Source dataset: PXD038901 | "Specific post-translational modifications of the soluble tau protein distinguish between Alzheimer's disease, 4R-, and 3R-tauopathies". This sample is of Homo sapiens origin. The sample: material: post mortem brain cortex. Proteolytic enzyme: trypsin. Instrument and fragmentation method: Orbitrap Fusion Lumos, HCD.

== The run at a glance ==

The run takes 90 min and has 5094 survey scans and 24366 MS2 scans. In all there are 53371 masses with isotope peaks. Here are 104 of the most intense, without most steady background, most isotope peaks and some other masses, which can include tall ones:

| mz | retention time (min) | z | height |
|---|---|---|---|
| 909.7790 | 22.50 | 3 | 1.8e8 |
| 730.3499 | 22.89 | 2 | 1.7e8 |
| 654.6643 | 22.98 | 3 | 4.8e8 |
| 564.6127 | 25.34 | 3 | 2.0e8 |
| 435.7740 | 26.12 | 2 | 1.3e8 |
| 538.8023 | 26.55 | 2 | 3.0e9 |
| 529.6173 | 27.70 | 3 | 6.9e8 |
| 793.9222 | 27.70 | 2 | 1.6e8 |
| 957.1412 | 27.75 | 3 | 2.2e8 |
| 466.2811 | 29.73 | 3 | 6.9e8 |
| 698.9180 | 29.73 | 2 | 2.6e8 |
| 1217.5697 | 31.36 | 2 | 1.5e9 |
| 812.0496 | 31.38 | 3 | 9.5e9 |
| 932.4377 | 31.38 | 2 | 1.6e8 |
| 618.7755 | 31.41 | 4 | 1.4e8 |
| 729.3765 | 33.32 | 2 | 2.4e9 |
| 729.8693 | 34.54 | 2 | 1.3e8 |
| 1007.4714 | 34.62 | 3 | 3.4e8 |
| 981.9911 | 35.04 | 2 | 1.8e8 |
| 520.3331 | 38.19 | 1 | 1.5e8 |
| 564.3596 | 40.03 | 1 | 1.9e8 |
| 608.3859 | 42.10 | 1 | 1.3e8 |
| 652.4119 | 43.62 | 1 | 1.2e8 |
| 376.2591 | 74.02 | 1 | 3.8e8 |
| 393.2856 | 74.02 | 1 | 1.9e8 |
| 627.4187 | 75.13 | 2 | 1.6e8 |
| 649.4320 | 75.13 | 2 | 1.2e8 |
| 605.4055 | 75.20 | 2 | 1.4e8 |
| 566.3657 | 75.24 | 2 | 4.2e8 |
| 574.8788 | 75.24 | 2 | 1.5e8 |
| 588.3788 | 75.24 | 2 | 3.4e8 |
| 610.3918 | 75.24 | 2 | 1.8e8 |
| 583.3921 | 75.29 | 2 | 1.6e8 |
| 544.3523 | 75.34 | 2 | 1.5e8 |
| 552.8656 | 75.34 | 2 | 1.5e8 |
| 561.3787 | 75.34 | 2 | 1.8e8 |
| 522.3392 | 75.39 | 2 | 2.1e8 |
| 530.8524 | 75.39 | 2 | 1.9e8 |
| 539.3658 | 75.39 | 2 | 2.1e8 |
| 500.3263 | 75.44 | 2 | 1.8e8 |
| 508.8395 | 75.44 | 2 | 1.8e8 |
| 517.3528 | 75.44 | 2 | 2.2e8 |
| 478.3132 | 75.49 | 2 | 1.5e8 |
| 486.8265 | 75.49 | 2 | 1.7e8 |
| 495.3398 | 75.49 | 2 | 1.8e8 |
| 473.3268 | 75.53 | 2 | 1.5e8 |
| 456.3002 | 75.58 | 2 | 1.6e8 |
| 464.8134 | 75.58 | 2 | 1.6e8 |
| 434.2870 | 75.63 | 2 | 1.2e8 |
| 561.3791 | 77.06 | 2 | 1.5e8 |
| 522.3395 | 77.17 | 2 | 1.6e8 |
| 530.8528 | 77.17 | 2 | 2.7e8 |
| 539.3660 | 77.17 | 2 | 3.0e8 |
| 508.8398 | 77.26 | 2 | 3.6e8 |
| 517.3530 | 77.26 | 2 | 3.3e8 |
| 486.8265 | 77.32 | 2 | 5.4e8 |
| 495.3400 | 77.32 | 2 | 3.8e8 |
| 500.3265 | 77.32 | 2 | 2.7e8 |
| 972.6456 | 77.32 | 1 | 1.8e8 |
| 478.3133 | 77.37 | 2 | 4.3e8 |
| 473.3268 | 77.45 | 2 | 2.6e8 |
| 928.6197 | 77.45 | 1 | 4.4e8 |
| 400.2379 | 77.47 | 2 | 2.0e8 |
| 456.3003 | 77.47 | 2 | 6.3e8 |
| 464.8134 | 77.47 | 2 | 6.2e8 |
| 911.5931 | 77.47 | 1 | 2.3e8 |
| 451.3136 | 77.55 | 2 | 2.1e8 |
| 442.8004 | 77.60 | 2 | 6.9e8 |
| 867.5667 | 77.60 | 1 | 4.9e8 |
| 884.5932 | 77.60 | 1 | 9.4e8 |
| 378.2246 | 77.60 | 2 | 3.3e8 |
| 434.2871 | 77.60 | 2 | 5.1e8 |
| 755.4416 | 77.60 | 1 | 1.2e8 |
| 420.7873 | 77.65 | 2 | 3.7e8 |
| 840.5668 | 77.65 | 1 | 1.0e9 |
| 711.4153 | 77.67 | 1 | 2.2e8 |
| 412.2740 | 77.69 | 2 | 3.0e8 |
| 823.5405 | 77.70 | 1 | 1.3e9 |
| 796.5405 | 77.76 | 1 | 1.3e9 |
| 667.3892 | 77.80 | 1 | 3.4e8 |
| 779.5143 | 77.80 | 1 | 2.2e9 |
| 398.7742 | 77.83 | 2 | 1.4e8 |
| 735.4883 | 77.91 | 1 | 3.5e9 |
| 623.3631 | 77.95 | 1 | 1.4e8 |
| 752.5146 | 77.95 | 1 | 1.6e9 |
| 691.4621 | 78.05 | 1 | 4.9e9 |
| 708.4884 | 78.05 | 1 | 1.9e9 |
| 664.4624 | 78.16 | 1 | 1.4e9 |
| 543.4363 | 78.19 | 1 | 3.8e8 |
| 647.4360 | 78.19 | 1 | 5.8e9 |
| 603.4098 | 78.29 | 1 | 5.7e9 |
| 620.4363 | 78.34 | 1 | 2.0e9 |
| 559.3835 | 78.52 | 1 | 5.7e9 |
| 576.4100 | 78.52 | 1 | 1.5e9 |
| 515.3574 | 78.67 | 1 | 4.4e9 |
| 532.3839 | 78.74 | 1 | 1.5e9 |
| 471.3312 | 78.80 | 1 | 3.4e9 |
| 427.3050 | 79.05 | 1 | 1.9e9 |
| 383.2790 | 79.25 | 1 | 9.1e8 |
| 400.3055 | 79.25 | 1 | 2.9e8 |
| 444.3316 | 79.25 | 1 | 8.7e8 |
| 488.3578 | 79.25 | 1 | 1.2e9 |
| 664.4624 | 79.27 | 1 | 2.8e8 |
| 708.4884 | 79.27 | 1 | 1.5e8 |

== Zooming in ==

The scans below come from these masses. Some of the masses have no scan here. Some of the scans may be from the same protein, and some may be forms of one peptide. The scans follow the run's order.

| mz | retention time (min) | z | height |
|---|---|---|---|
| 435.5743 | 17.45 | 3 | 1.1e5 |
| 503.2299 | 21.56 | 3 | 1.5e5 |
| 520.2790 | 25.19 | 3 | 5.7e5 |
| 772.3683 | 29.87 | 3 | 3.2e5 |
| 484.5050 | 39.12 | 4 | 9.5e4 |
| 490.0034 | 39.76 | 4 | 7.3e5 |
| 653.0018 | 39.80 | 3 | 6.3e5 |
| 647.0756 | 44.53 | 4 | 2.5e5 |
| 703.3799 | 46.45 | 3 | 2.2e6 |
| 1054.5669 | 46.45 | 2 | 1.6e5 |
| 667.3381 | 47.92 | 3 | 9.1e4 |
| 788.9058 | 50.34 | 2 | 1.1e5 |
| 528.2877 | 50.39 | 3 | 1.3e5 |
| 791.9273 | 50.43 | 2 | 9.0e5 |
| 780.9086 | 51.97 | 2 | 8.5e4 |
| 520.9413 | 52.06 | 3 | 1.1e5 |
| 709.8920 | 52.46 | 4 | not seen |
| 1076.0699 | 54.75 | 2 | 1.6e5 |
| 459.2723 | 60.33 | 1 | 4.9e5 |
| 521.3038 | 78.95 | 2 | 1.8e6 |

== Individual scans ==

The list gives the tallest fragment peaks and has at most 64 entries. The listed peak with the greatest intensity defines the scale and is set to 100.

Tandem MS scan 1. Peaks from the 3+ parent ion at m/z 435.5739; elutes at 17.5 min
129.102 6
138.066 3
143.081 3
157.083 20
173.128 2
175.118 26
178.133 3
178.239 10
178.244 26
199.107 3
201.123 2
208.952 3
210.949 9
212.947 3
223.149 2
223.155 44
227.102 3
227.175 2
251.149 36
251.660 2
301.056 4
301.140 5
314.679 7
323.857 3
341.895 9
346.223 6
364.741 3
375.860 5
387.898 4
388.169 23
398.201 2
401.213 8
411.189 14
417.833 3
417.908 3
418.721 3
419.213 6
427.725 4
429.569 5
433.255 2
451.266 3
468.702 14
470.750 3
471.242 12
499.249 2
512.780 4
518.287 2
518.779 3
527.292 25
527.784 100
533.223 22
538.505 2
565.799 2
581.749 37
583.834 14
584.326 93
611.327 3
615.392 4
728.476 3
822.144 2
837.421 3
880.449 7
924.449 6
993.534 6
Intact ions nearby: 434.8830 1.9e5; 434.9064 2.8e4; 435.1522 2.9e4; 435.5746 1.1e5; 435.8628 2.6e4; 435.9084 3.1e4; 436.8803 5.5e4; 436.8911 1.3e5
What each peak is: 527.78 [y9(2+)]; 584.33 [y10(2+)]; 223.16 [a2]; 251.15 [b2]; 175.12 [y1]; 471.24 [y8(2+)]; 401.21 [y3]; 314.68 [y5(2+)]; 419.21 [y7-17(2+)]; 924.45 [y8-17]; 346.22 [b3-18]; 429.57 [p-18(3+)]; 427.73 [y7(2+)]; 451.27 [b4]; 518.78 [y9-18(2+)]; 227.10 [PQ(deam) internal]; 199.11 [PQ(deam)-28 internal]; 837.42 [y7-17]; 418.72 [y7-18(2+)]; 611.33 [y5-17]; 173.13 [LS-28 internal]; 433.26 [b4-18]; 565.80 [b10(2+)]; 201.12 [LS internal]; 227.18 [LL internal]
Interpretation: HLLSPQ(deam)RAPER (very high, 98%)
Source protein: Laminin subunit alpha-2 (LAMA2, P24043)

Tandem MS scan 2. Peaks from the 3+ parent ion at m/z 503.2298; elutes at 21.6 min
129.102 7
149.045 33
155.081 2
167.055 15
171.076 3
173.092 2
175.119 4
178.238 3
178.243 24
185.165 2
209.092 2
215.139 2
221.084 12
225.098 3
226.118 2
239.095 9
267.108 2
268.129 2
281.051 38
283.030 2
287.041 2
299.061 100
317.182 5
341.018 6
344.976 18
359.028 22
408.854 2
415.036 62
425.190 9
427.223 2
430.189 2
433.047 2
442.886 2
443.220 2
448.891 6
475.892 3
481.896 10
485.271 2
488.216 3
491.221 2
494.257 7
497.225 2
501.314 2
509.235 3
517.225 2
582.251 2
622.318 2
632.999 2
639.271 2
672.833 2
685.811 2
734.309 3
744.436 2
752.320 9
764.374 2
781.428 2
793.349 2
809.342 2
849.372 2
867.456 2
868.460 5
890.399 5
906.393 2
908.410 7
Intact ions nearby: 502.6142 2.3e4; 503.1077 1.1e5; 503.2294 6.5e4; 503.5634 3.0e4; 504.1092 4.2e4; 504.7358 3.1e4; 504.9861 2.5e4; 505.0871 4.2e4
What each peak is: no assignments
Interpretation: unassigned

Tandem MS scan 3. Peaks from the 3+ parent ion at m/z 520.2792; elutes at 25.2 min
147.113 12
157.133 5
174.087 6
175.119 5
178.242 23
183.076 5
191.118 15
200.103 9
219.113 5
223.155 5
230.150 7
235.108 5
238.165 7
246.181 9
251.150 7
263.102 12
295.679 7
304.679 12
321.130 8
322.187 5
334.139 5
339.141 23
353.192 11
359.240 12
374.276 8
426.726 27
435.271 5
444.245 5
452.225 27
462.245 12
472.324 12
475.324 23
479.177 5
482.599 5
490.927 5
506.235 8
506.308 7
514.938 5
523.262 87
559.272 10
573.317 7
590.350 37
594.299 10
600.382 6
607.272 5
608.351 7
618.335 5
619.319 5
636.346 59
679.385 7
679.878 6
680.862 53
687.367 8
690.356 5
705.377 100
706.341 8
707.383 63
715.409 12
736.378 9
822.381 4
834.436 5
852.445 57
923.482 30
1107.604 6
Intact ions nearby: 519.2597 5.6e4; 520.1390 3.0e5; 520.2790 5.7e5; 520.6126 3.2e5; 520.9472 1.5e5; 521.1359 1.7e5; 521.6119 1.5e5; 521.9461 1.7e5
What each peak is: 705.38 [y6]; 523.26 [b5]; 707.38 [b7]; 636.35 [b6]; 852.45 [y7]; 590.35 [y5]; 923.48 [y8]; 452.23 [b4]; 426.73 [y7(2+)]; 339.14 [b3]; 475.32 [y4]; 191.12 [AF-28 internal]; 147.11 [y1]; 263.10 [FD internal]; 462.25 [y8(2+)]; 353.19 [y6(2+)]; 246.18 [y2]; 374.28 [y3]; 321.13 [b3-18]; 506.24 [b5-17]; 687.37 [y6-18]; 230.15 [TK internal]; 295.68 [y5(2+)]; 608.35 [a6]; 679.39 [a7]; 251.15 [HI internal]; 238.17 [y4(2+)]; 174.09 [a2]; 1107.60 [y10]; 619.32 [b6-17]; 618.34 [b6-18]; 690.36 [b7-17]; 435.27 [HIAI internal]; 235.11 [FD-28 internal]; 834.44 [y7-18]; 322.19 [HIA internal]; 479.18 [FDDT internal]; 223.16 [HI-28 internal]; 334.14 [AFD internal]; 219.11 [AF internal]; 444.25 [DTKV internal]
Interpretation: NSHIAIAFDDTKVK (very high, 99%)
Source protein: Laminin subunit alpha-2 (LAMA2, P24043)

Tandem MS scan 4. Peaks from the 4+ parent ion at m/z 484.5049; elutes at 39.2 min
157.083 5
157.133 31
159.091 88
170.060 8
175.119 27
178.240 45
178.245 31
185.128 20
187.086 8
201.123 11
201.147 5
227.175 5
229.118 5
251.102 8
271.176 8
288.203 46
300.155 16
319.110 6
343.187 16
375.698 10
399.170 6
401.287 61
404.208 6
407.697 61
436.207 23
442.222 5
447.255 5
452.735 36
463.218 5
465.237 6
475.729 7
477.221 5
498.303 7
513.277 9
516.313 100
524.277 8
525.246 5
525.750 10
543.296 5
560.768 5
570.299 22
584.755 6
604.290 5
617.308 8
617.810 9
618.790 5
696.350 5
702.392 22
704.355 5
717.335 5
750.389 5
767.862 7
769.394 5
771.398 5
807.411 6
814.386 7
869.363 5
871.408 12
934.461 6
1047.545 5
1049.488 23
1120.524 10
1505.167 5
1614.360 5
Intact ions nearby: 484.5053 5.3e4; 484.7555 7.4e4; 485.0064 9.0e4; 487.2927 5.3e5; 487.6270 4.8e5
What each peak is: 516.31 [y4]; 159.09 [imm(W)]; 401.29 [y3]; 288.20 [y2]; 157.13 [a2]; 175.12 [y1]; 702.39 [y5]; 185.13 [b2]; 343.19 [y5-17(2+)]; 300.16 [b3]; 201.12 [DL-28 internal]; 617.81 [b11(2+)+i]; 271.18 [y2-17]; 524.28 [b9(2+)]; 617.31 [b11(2+)]; 498.30 [y4-18]; 767.86 [b13(2+)]; 201.15 [y3(2+)]; 1047.55 [b9]; 229.12 [DL internal]; 227.18 [LL internal]; 463.22 [b4]
Interpretation: LADYKNKVDDAWDLLR (very high, 99%)
Source protein: Laminin subunit alpha-2 (LAMA2, P24043)

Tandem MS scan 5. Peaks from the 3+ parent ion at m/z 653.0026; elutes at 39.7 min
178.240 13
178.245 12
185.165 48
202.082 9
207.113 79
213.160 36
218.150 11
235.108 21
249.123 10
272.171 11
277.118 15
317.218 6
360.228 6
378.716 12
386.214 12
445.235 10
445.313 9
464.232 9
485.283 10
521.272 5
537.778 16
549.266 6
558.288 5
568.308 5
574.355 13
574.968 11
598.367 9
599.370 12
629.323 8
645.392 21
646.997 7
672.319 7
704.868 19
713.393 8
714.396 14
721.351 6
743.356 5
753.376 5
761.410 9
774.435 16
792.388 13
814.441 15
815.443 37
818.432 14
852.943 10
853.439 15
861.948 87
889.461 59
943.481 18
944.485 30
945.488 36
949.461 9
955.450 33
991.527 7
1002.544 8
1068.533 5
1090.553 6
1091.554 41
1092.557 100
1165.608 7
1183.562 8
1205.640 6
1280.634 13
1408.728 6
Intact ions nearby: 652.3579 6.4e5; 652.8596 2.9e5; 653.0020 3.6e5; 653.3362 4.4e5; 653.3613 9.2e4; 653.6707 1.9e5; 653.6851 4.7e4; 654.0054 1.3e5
What each peak is: 861.95 [y15(2+)]; 207.11 [a2]; 889.46 [y8]; 955.45 [b8]; 645.39 [y6]; 235.11 [b2]; 704.87 [y12(2+)]; 943.48 [y16(2+)]; 774.44 [y7]; 853.44 [y15-17(2+)]; 818.43 [y14(2+)]; 792.39 [b7]; 574.36 [y5]; 1280.63 [y11]; 378.72 [y7-18(2+)]; 574.97 [y15(3+)]; 218.15 [y2]; 852.94 [y15-18(2+)]; 445.24 [y8(2+)]; 202.08 [SN internal]; 445.31 [y4]; 761.41 [y13(2+)]; 1002.54 [y9]; 629.32 [y16(3+)]; 1183.56 [b10]; 1165.61 [y10]; 647.00 [p-18(3+)]; 317.22 [y3]; 1408.73 [y12]; 549.27 [b5]; 521.27 [a5]; 1068.53 [b9]
Interpretation: AYSNIKDYIDEAEKVAK (very high, 99%)
Source protein: Laminin subunit alpha-2 (LAMA2, P24043)
Likely co-fragmented peptide: VLFETDLVNPR [z=2] - 213.16 [b2]; 272.17 [y2]; 360.23 [b3]; 386.21 [y3]; 485.28 [y4]; 598.37 [y5]; 713.39 [y6]; 814.44 [y7]; 1090.55 [y9]

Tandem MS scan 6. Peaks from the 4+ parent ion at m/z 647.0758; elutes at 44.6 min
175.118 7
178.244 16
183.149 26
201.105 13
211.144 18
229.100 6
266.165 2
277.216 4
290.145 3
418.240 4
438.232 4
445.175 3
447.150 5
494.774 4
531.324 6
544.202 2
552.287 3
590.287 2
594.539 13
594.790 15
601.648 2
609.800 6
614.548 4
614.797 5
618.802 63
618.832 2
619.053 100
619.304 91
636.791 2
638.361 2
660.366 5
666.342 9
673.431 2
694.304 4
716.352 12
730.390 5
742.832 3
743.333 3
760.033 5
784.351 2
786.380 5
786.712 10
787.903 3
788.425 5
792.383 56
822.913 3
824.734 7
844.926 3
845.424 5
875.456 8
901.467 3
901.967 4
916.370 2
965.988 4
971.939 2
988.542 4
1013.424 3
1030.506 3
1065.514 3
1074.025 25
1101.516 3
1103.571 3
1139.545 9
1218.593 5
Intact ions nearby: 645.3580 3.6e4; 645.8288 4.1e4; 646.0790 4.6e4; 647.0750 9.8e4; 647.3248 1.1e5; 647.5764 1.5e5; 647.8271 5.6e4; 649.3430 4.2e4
What each peak is: 619.30 [b11-18(2+)+i]; 618.80 [b11-18(2+)]; 792.38 [y20(3+)]; 183.15 [a2]; 1074.03 [y18(2+)]; 211.14 [b2]; 594.79 [y20(4+)+i]; 594.54 [y20(4+)]; 201.11 [PM-28 internal]; 716.35 [y18(3+)]; 666.34 [y11(2+)]; 1139.55 [y19(2+)]; 875.46 [y7]; 824.73 [y21(3+)]; 175.12 [y1]; 609.80 [y10(2+)]; 229.10 [PM internal]; 531.32 [y4]; 788.43 [y6]; 1218.59 [y10]; 760.03 [y19(3+)]; 660.37 [y5]; 845.42 [y14(2+)+i]; 730.39 [y12(2+)]; 418.24 [y3]; 965.99 [y16(2+)]; 494.77 [y8(2+)]; 438.23 [y7(2+)]; 988.54 [y8]; 901.97 [y15(2+)+i]; 787.90 [y13(2+)]; 1103.57 [y9]; 901.47 [y15(2+)]; 1065.51 [y18-17(2+)]; 552.29 [y9(2+)]; 1030.51 [y17(2+)]; 445.18 [PMSE internal]; 844.93 [y14(2+)]; 290.15 [y2]; 266.17 [y4(2+)]; 784.35 [b7]
Interpretation: LPPMSEELNDKIDDLSQEIKDR (very high, 99%)
Source protein: Laminin subunit alpha-2 (LAMA2, P24043)

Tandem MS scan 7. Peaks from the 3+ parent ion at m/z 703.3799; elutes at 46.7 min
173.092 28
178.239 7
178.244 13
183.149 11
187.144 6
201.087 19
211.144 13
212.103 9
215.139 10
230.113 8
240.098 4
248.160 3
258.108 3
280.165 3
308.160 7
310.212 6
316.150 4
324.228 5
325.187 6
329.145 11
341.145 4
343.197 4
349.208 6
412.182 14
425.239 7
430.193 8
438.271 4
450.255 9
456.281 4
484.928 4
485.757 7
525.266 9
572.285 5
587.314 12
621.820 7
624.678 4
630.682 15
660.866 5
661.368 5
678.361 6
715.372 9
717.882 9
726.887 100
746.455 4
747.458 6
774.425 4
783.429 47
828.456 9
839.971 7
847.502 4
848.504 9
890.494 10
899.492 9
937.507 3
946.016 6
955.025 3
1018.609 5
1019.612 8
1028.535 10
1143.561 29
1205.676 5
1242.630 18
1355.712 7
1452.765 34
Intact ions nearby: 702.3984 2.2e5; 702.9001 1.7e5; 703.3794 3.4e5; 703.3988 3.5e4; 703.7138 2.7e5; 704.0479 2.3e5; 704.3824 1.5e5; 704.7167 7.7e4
What each peak is: 726.89 [y13(2+)]; 783.43 [y14(2+)]; 1452.77 [y13]; 1143.56 [y10]; 173.09 [a2]; 201.09 [b2]; 1242.63 [y11]; 412.18 [b4-18]; 211.14 [LP internal]; 587.31 [y5]; 183.15 [LP-28 internal]; 329.15 [b3]; 215.14 [TI internal]; 890.49 [y16(2+)]; 1028.54 [y9]; 899.49 [y8]; 212.10 [QT-18 internal]; 525.27 [b5-18]; 717.88 [y13-18(2+)]; 828.46 [y7]; 450.26 [y4]; 715.37 [y6]; 430.19 [b4]; 230.11 [QT internal]; 839.97 [y15(2+)]; 425.24 [PLVD internal]; 1355.71 [y12]; 621.82 [y11(2+)]; 310.21 [PLV internal]; 946.02 [y17-17(2+)]; 187.14 [TI-28 internal]; 349.21 [y3]; 325.19 [QTI-18 internal]; 678.36 [y12(2+)]; 324.23 [ILP internal]; 572.29 [y10(2+)]; 343.20 [QTI internal]; 774.43 [y14-18(2+)]; 456.28 [QTIL internal]; 240.10 [EQ-18 internal]; 258.11 [EQ internal]; 248.16 [y2]
Interpretation: AEQTILPLVDEALQHTTTK (very high, 99%)
Source protein: Laminin subunit alpha-2 (LAMA2, P24043)

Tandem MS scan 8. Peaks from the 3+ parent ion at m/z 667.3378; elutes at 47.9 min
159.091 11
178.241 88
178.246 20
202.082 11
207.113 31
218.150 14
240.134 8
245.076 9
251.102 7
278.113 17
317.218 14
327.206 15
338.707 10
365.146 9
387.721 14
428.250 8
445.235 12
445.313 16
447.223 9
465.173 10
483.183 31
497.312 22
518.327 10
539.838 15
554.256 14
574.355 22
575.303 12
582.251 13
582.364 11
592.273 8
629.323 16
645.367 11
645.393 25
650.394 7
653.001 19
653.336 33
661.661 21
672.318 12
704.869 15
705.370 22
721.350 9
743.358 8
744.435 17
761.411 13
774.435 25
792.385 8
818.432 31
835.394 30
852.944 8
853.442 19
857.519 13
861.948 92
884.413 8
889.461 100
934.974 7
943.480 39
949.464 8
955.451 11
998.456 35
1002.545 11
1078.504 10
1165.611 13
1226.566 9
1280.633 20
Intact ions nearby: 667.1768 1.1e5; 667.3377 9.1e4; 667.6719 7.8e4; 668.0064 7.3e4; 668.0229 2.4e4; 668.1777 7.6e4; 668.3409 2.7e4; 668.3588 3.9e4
Against scan 5, the neutral mass is about 43.01 Da heavier. Shared peaks include scan 5's y10, y11, y12(2+), y13(2+), y14(2+), y15(2+), y16(2+) and y16(3+). Moved by the same mass: that scan's b2 to 278.11, b5 to 592.27, b7 to 835.39, b8 to 998.46, b10 to 1226.57.
What each peak is: 889.46 [y8]; 861.95 [y15(2+)]; 943.48 [y16(2+)]; 998.46 [b8]; 818.43 [y14(2+)]; 835.39 [b7]; 774.44 [y7]; 645.39 [y6]; 705.37 [y12(2+)+i]; 574.36 [y5]; 661.66 [p-17(3+)]; 1280.63 [y11]; 853.44 [y15-17(2+)]; 278.11 [b2]; 445.31 [y4]; 629.32 [y16(3+)]; 704.87 [y12(2+)]; 317.22 [y3]; 387.72 [y7(2+)]; 218.15 [y2]; 1165.61 [y10]; 761.41 [y13(2+)]; 445.24 [y8(2+)]; 1002.55 [y9]; 202.08 [SN internal]; 1226.57 [b10]; 365.15 [b3]; 245.08 [DE internal]; 428.25 [AEKV internal]; 852.94 [y15-18(2+)]; 592.27 [b5]; 934.97 [y16-17(2+)]; 251.10 [YS internal]
Interpretation: (carb)-AYSNIKDYIDEAEKVAK (high, 85%); other (very low, 15%)
Source protein: Laminin subunit alpha-2 (LAMA2, P24043)

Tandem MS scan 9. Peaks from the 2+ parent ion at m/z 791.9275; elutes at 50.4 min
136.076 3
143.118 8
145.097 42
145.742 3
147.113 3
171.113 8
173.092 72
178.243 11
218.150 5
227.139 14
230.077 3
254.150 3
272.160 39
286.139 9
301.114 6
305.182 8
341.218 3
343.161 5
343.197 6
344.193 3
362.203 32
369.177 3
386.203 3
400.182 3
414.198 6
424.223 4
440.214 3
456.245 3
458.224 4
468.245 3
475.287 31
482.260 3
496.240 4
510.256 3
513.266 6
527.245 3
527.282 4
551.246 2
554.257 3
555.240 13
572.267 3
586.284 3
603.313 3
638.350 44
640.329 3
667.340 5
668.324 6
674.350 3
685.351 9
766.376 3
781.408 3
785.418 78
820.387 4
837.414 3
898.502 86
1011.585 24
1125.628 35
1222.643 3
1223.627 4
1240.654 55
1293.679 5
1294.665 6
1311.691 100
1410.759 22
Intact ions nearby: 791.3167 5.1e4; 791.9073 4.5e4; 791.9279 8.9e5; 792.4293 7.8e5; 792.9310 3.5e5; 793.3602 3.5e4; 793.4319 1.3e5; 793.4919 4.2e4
What each peak is: 1311.69 [y12]; 898.50 [y8]; 785.42 [y7]; 173.09 [b2]; 1240.65 [y11]; 638.35 [y6]; 145.10 [a2]; 272.16 [b3]; 1125.63 [y10]; 362.20 [y4]; 475.29 [y5]; 1011.59 [y9]; 1410.76 [y13]; 555.24 [b6-17]; 286.14 [VAD internal]; 685.35 [b7]; 171.11 [AV internal]; 305.18 [y3]; 143.12 [AV-28 internal]; 301.11 [ADN internal]; 343.20 [b4]; 668.32 [b7-17]; 1294.67 [y12-17]; 414.20 [ADNL internal]; 343.16 [DNL internal]; 218.15 [y2]; 1293.68 [y12-18]; 667.34 [b7-18]; 424.22 [LFY internal]; 458.22 [b5]; 1223.63 [y11-17]; 147.11 [y1]; 341.22 [NLL internal]; 254.15 [b3-18]; 400.18 [VADN internal]; 1222.64 [y11-18]; 572.27 [b6]; 136.08 [imm(Y)]; 781.41 [b8-17]; 344.19 [y4-18]; 440.21 [b5-18]; 554.26 [b6-18]; 456.25 [DNLL internal]; 230.08 [DN internal]
Interpretation: TAVADNLLFYLGSAK (very high, 99%)
Source protein: Laminin subunit alpha-2 (LAMA2, P24043)

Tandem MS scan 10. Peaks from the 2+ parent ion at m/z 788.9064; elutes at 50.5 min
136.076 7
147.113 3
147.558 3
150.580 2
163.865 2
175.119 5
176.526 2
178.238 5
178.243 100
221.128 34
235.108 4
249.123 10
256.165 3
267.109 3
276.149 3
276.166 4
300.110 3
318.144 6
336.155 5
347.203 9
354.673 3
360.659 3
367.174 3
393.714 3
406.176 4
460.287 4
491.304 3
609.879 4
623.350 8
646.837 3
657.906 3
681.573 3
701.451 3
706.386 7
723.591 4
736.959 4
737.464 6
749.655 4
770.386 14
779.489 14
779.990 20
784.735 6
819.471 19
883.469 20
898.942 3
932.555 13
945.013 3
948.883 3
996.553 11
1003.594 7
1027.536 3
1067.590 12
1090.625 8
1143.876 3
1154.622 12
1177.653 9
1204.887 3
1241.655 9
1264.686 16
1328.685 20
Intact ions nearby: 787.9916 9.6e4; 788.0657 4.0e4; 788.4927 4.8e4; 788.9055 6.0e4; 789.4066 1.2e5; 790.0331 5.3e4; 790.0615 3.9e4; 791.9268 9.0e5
What each peak is: 221.13 [a2]; 883.47 [y7]; 1328.69 [y12]; 819.47 [y7-64]; 1264.69 [y12-64]; 770.39 [y6]; 932.56 [y8-64]; 1067.59 [y9]; 1154.62 [y10]; 996.55 [y8]; 249.12 [b2]; 1241.66 [y11]; 347.20 [y3]; 1177.65 [y11-64]; 623.35 [y5]; 1090.63 [y10-64]; 706.39 [y6-64]; 136.08 [imm(Y)]; 1003.59 [y9-64]; 318.14 [b3-18]; 175.12 [y1]; 336.16 [b3]; 276.17 [y2]; 460.29 [y4]
Interpretation: TFSSSALLM(ox)YLATR (very high, 99%)
Source protein: Laminin subunit alpha-2 (LAMA2, P24043)

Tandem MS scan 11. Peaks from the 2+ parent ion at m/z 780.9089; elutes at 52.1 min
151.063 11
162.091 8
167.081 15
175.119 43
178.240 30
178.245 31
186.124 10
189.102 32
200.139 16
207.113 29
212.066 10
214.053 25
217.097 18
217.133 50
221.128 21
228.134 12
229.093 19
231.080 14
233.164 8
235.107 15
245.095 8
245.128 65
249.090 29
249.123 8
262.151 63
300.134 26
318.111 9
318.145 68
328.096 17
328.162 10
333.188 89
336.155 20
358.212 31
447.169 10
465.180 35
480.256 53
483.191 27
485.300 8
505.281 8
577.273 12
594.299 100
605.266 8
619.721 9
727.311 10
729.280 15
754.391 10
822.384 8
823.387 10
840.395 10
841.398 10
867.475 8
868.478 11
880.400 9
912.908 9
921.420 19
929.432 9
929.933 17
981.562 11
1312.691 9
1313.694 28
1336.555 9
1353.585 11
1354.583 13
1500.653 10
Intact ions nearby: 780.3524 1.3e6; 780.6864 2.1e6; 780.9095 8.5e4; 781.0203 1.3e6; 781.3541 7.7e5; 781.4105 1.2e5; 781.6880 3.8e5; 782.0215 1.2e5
Relative to scan 10, this peptide measures about 15.99 Da lighter. Shared peaks include that scan's b2, b3 and y1. Shifted by that mass: scan 10's y6 to 754.39, y7 to 867.48, y12 to 1312.69.
What each peak is: 318.15 [b3-18]; 175.12 [y1]; 221.13 [a2]; 336.16 [b3]; 754.39 [y6]; 1312.69 [y12]; 867.48 [y7]; 249.12 [b2]
Interpretation: TFSSSALLMYLATR (high, 90%)
Source protein: Laminin subunit alpha-2 (LAMA2, P24043)

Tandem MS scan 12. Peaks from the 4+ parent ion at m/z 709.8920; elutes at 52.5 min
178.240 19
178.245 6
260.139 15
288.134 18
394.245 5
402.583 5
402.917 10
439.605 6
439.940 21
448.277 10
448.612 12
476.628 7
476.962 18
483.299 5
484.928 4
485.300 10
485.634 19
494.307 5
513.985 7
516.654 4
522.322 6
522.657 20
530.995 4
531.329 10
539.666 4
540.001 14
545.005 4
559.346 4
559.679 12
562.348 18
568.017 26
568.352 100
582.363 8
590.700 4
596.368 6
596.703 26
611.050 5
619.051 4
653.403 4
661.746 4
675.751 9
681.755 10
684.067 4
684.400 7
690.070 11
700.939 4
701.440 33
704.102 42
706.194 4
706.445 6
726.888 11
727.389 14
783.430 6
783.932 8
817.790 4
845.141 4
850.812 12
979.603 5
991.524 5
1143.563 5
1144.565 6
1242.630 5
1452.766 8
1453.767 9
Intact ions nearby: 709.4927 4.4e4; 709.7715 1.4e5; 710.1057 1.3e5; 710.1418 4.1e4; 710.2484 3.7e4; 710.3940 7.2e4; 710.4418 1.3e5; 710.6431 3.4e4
Compared with scan 7, this peptide measures about 728.42 Da heavier. The peaks in common include scan 7's y10, y11, y13, y13(2+) and y14(2+).
What each peak is: 288.13 [b2]; 260.14 [a2]; 727.39 [y13(2+)+i]; 726.89 [y13(2+)]; 1453.77 [y13+i]; 783.93 [y14(2+)+i]; 1452.77 [y13]; 1144.57 [y10+i]; 783.43 [y14(2+)]; 1143.56 [y10]; 1242.63 [y11]; 484.93 [y13(3+)]
Interpretation: TWVTLKAEQTILPLVDEALQHTTTK (low, 60%); other (low, 40%)
Source protein: Laminin subunit alpha-2 (LAMA2, P24043), if the peptide is right

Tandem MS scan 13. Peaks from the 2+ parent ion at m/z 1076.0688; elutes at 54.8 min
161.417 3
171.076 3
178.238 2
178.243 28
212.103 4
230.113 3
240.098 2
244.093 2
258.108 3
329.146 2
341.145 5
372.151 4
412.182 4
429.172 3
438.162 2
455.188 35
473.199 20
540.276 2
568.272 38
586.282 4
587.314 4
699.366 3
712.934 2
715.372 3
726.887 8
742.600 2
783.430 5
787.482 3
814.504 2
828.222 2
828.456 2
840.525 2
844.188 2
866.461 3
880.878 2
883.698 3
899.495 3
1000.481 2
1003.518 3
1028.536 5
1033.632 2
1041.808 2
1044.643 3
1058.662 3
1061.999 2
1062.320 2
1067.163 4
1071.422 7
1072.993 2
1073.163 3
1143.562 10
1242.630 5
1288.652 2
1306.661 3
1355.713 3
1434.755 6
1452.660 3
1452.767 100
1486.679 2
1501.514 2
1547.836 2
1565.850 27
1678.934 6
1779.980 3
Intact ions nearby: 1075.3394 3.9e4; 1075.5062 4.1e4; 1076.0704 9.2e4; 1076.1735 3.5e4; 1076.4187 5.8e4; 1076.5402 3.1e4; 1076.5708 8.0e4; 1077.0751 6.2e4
Relative to scan 7, this peptide measures about 43.01 Da heavier. Shared peaks include that scan's y8, y9, y10, y11, y12, y13, y13(2+) and y14(2+). Shifted by that mass: scan 7's b2 to 244.09, b3 to 372.15, b4 to 473.20.
What each peak is: 1452.77 [y13]; 568.27 [b5-18]; 455.19 [b4-18]; 1565.85 [y14]; 473.20 [b4]; 1143.56 [y10]; 726.89 [y13(2+)]; 1434.76 [y13-18]; 1678.93 [y15]; 1242.63 [y11]; 1028.54 [y9]; 783.43 [y14(2+)]; 587.31 [y5]; 372.15 [b3]; 586.28 [b5]; 212.10 [QT-18 internal]; 1779.98 [y16]; 1355.71 [y12]; 715.37 [y6]; 258.11 [EQ internal]; 899.50 [y8]; 699.37 [b6]; 230.11 [QT internal]; 1306.66 [b12-17]; 244.09 [b2]; 1547.84 [y14-18]; 828.46 [y7]; 240.10 [EQ-18 internal]
Interpretation: (carb)-AEQTILPLVDEALQHTTTK (high, 90%)
Source protein: Laminin subunit alpha-2 (LAMA2, P24043)

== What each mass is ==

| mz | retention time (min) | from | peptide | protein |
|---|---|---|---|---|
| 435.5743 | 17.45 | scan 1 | HLLSPQ(deam)RAPER | LAMA2 |
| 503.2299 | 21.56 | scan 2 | no label | - |
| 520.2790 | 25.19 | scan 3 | NSHIAIAFDDTKVK | LAMA2 |
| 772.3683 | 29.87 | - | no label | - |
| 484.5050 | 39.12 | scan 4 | LADYKNKVDDAWDLLR | LAMA2 |
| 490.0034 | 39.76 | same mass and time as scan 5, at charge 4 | AYSNIKDYIDEAEKVAK | LAMA2 |
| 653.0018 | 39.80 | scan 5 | AYSNIKDYIDEAEKVAK | LAMA2 |
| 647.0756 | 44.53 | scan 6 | LPPMSEELNDKIDDLSQEIKDR | LAMA2 |
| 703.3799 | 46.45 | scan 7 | AEQTILPLVDEALQHTTTK | LAMA2 |
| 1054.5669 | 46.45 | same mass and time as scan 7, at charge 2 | AEQTILPLVDEALQHTTTK | LAMA2 |
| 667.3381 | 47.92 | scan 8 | (carb)-AYSNIKDYIDEAEKVAK | LAMA2 |
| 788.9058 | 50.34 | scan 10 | TFSSSALLM(ox)YLATR | LAMA2 |
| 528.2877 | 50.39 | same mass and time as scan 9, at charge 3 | TAVADNLLFYLGSAK | LAMA2 |
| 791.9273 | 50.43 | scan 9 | TAVADNLLFYLGSAK | LAMA2 |
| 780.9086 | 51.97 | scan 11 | TFSSSALLMYLATR | LAMA2 |
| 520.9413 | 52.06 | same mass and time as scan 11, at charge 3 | TFSSSALLMYLATR | LAMA2 |
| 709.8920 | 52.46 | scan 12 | TWVTLKAEQTILPLVDEALQHTTTK (uncertain) | LAMA2, if the peptide is right |
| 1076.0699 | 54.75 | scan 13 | (carb)-AEQTILPLVDEALQHTTTK | LAMA2 |
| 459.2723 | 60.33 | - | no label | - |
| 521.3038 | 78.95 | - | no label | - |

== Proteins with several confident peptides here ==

- Scans 1, 3, 4, 5, 6, 7, 8, 9, 10, 11 and 13: 8 peptides of Laminin subunit alpha-2 (LAMA2, P24043). These scans cover residues 1190-1208, 1621-1631, 1776-1791, 1863-1884, 1927-1943, 2176-2190, 2370-2383 and 2771-2784 of its 3122 residues. Scan 12 may belong here too.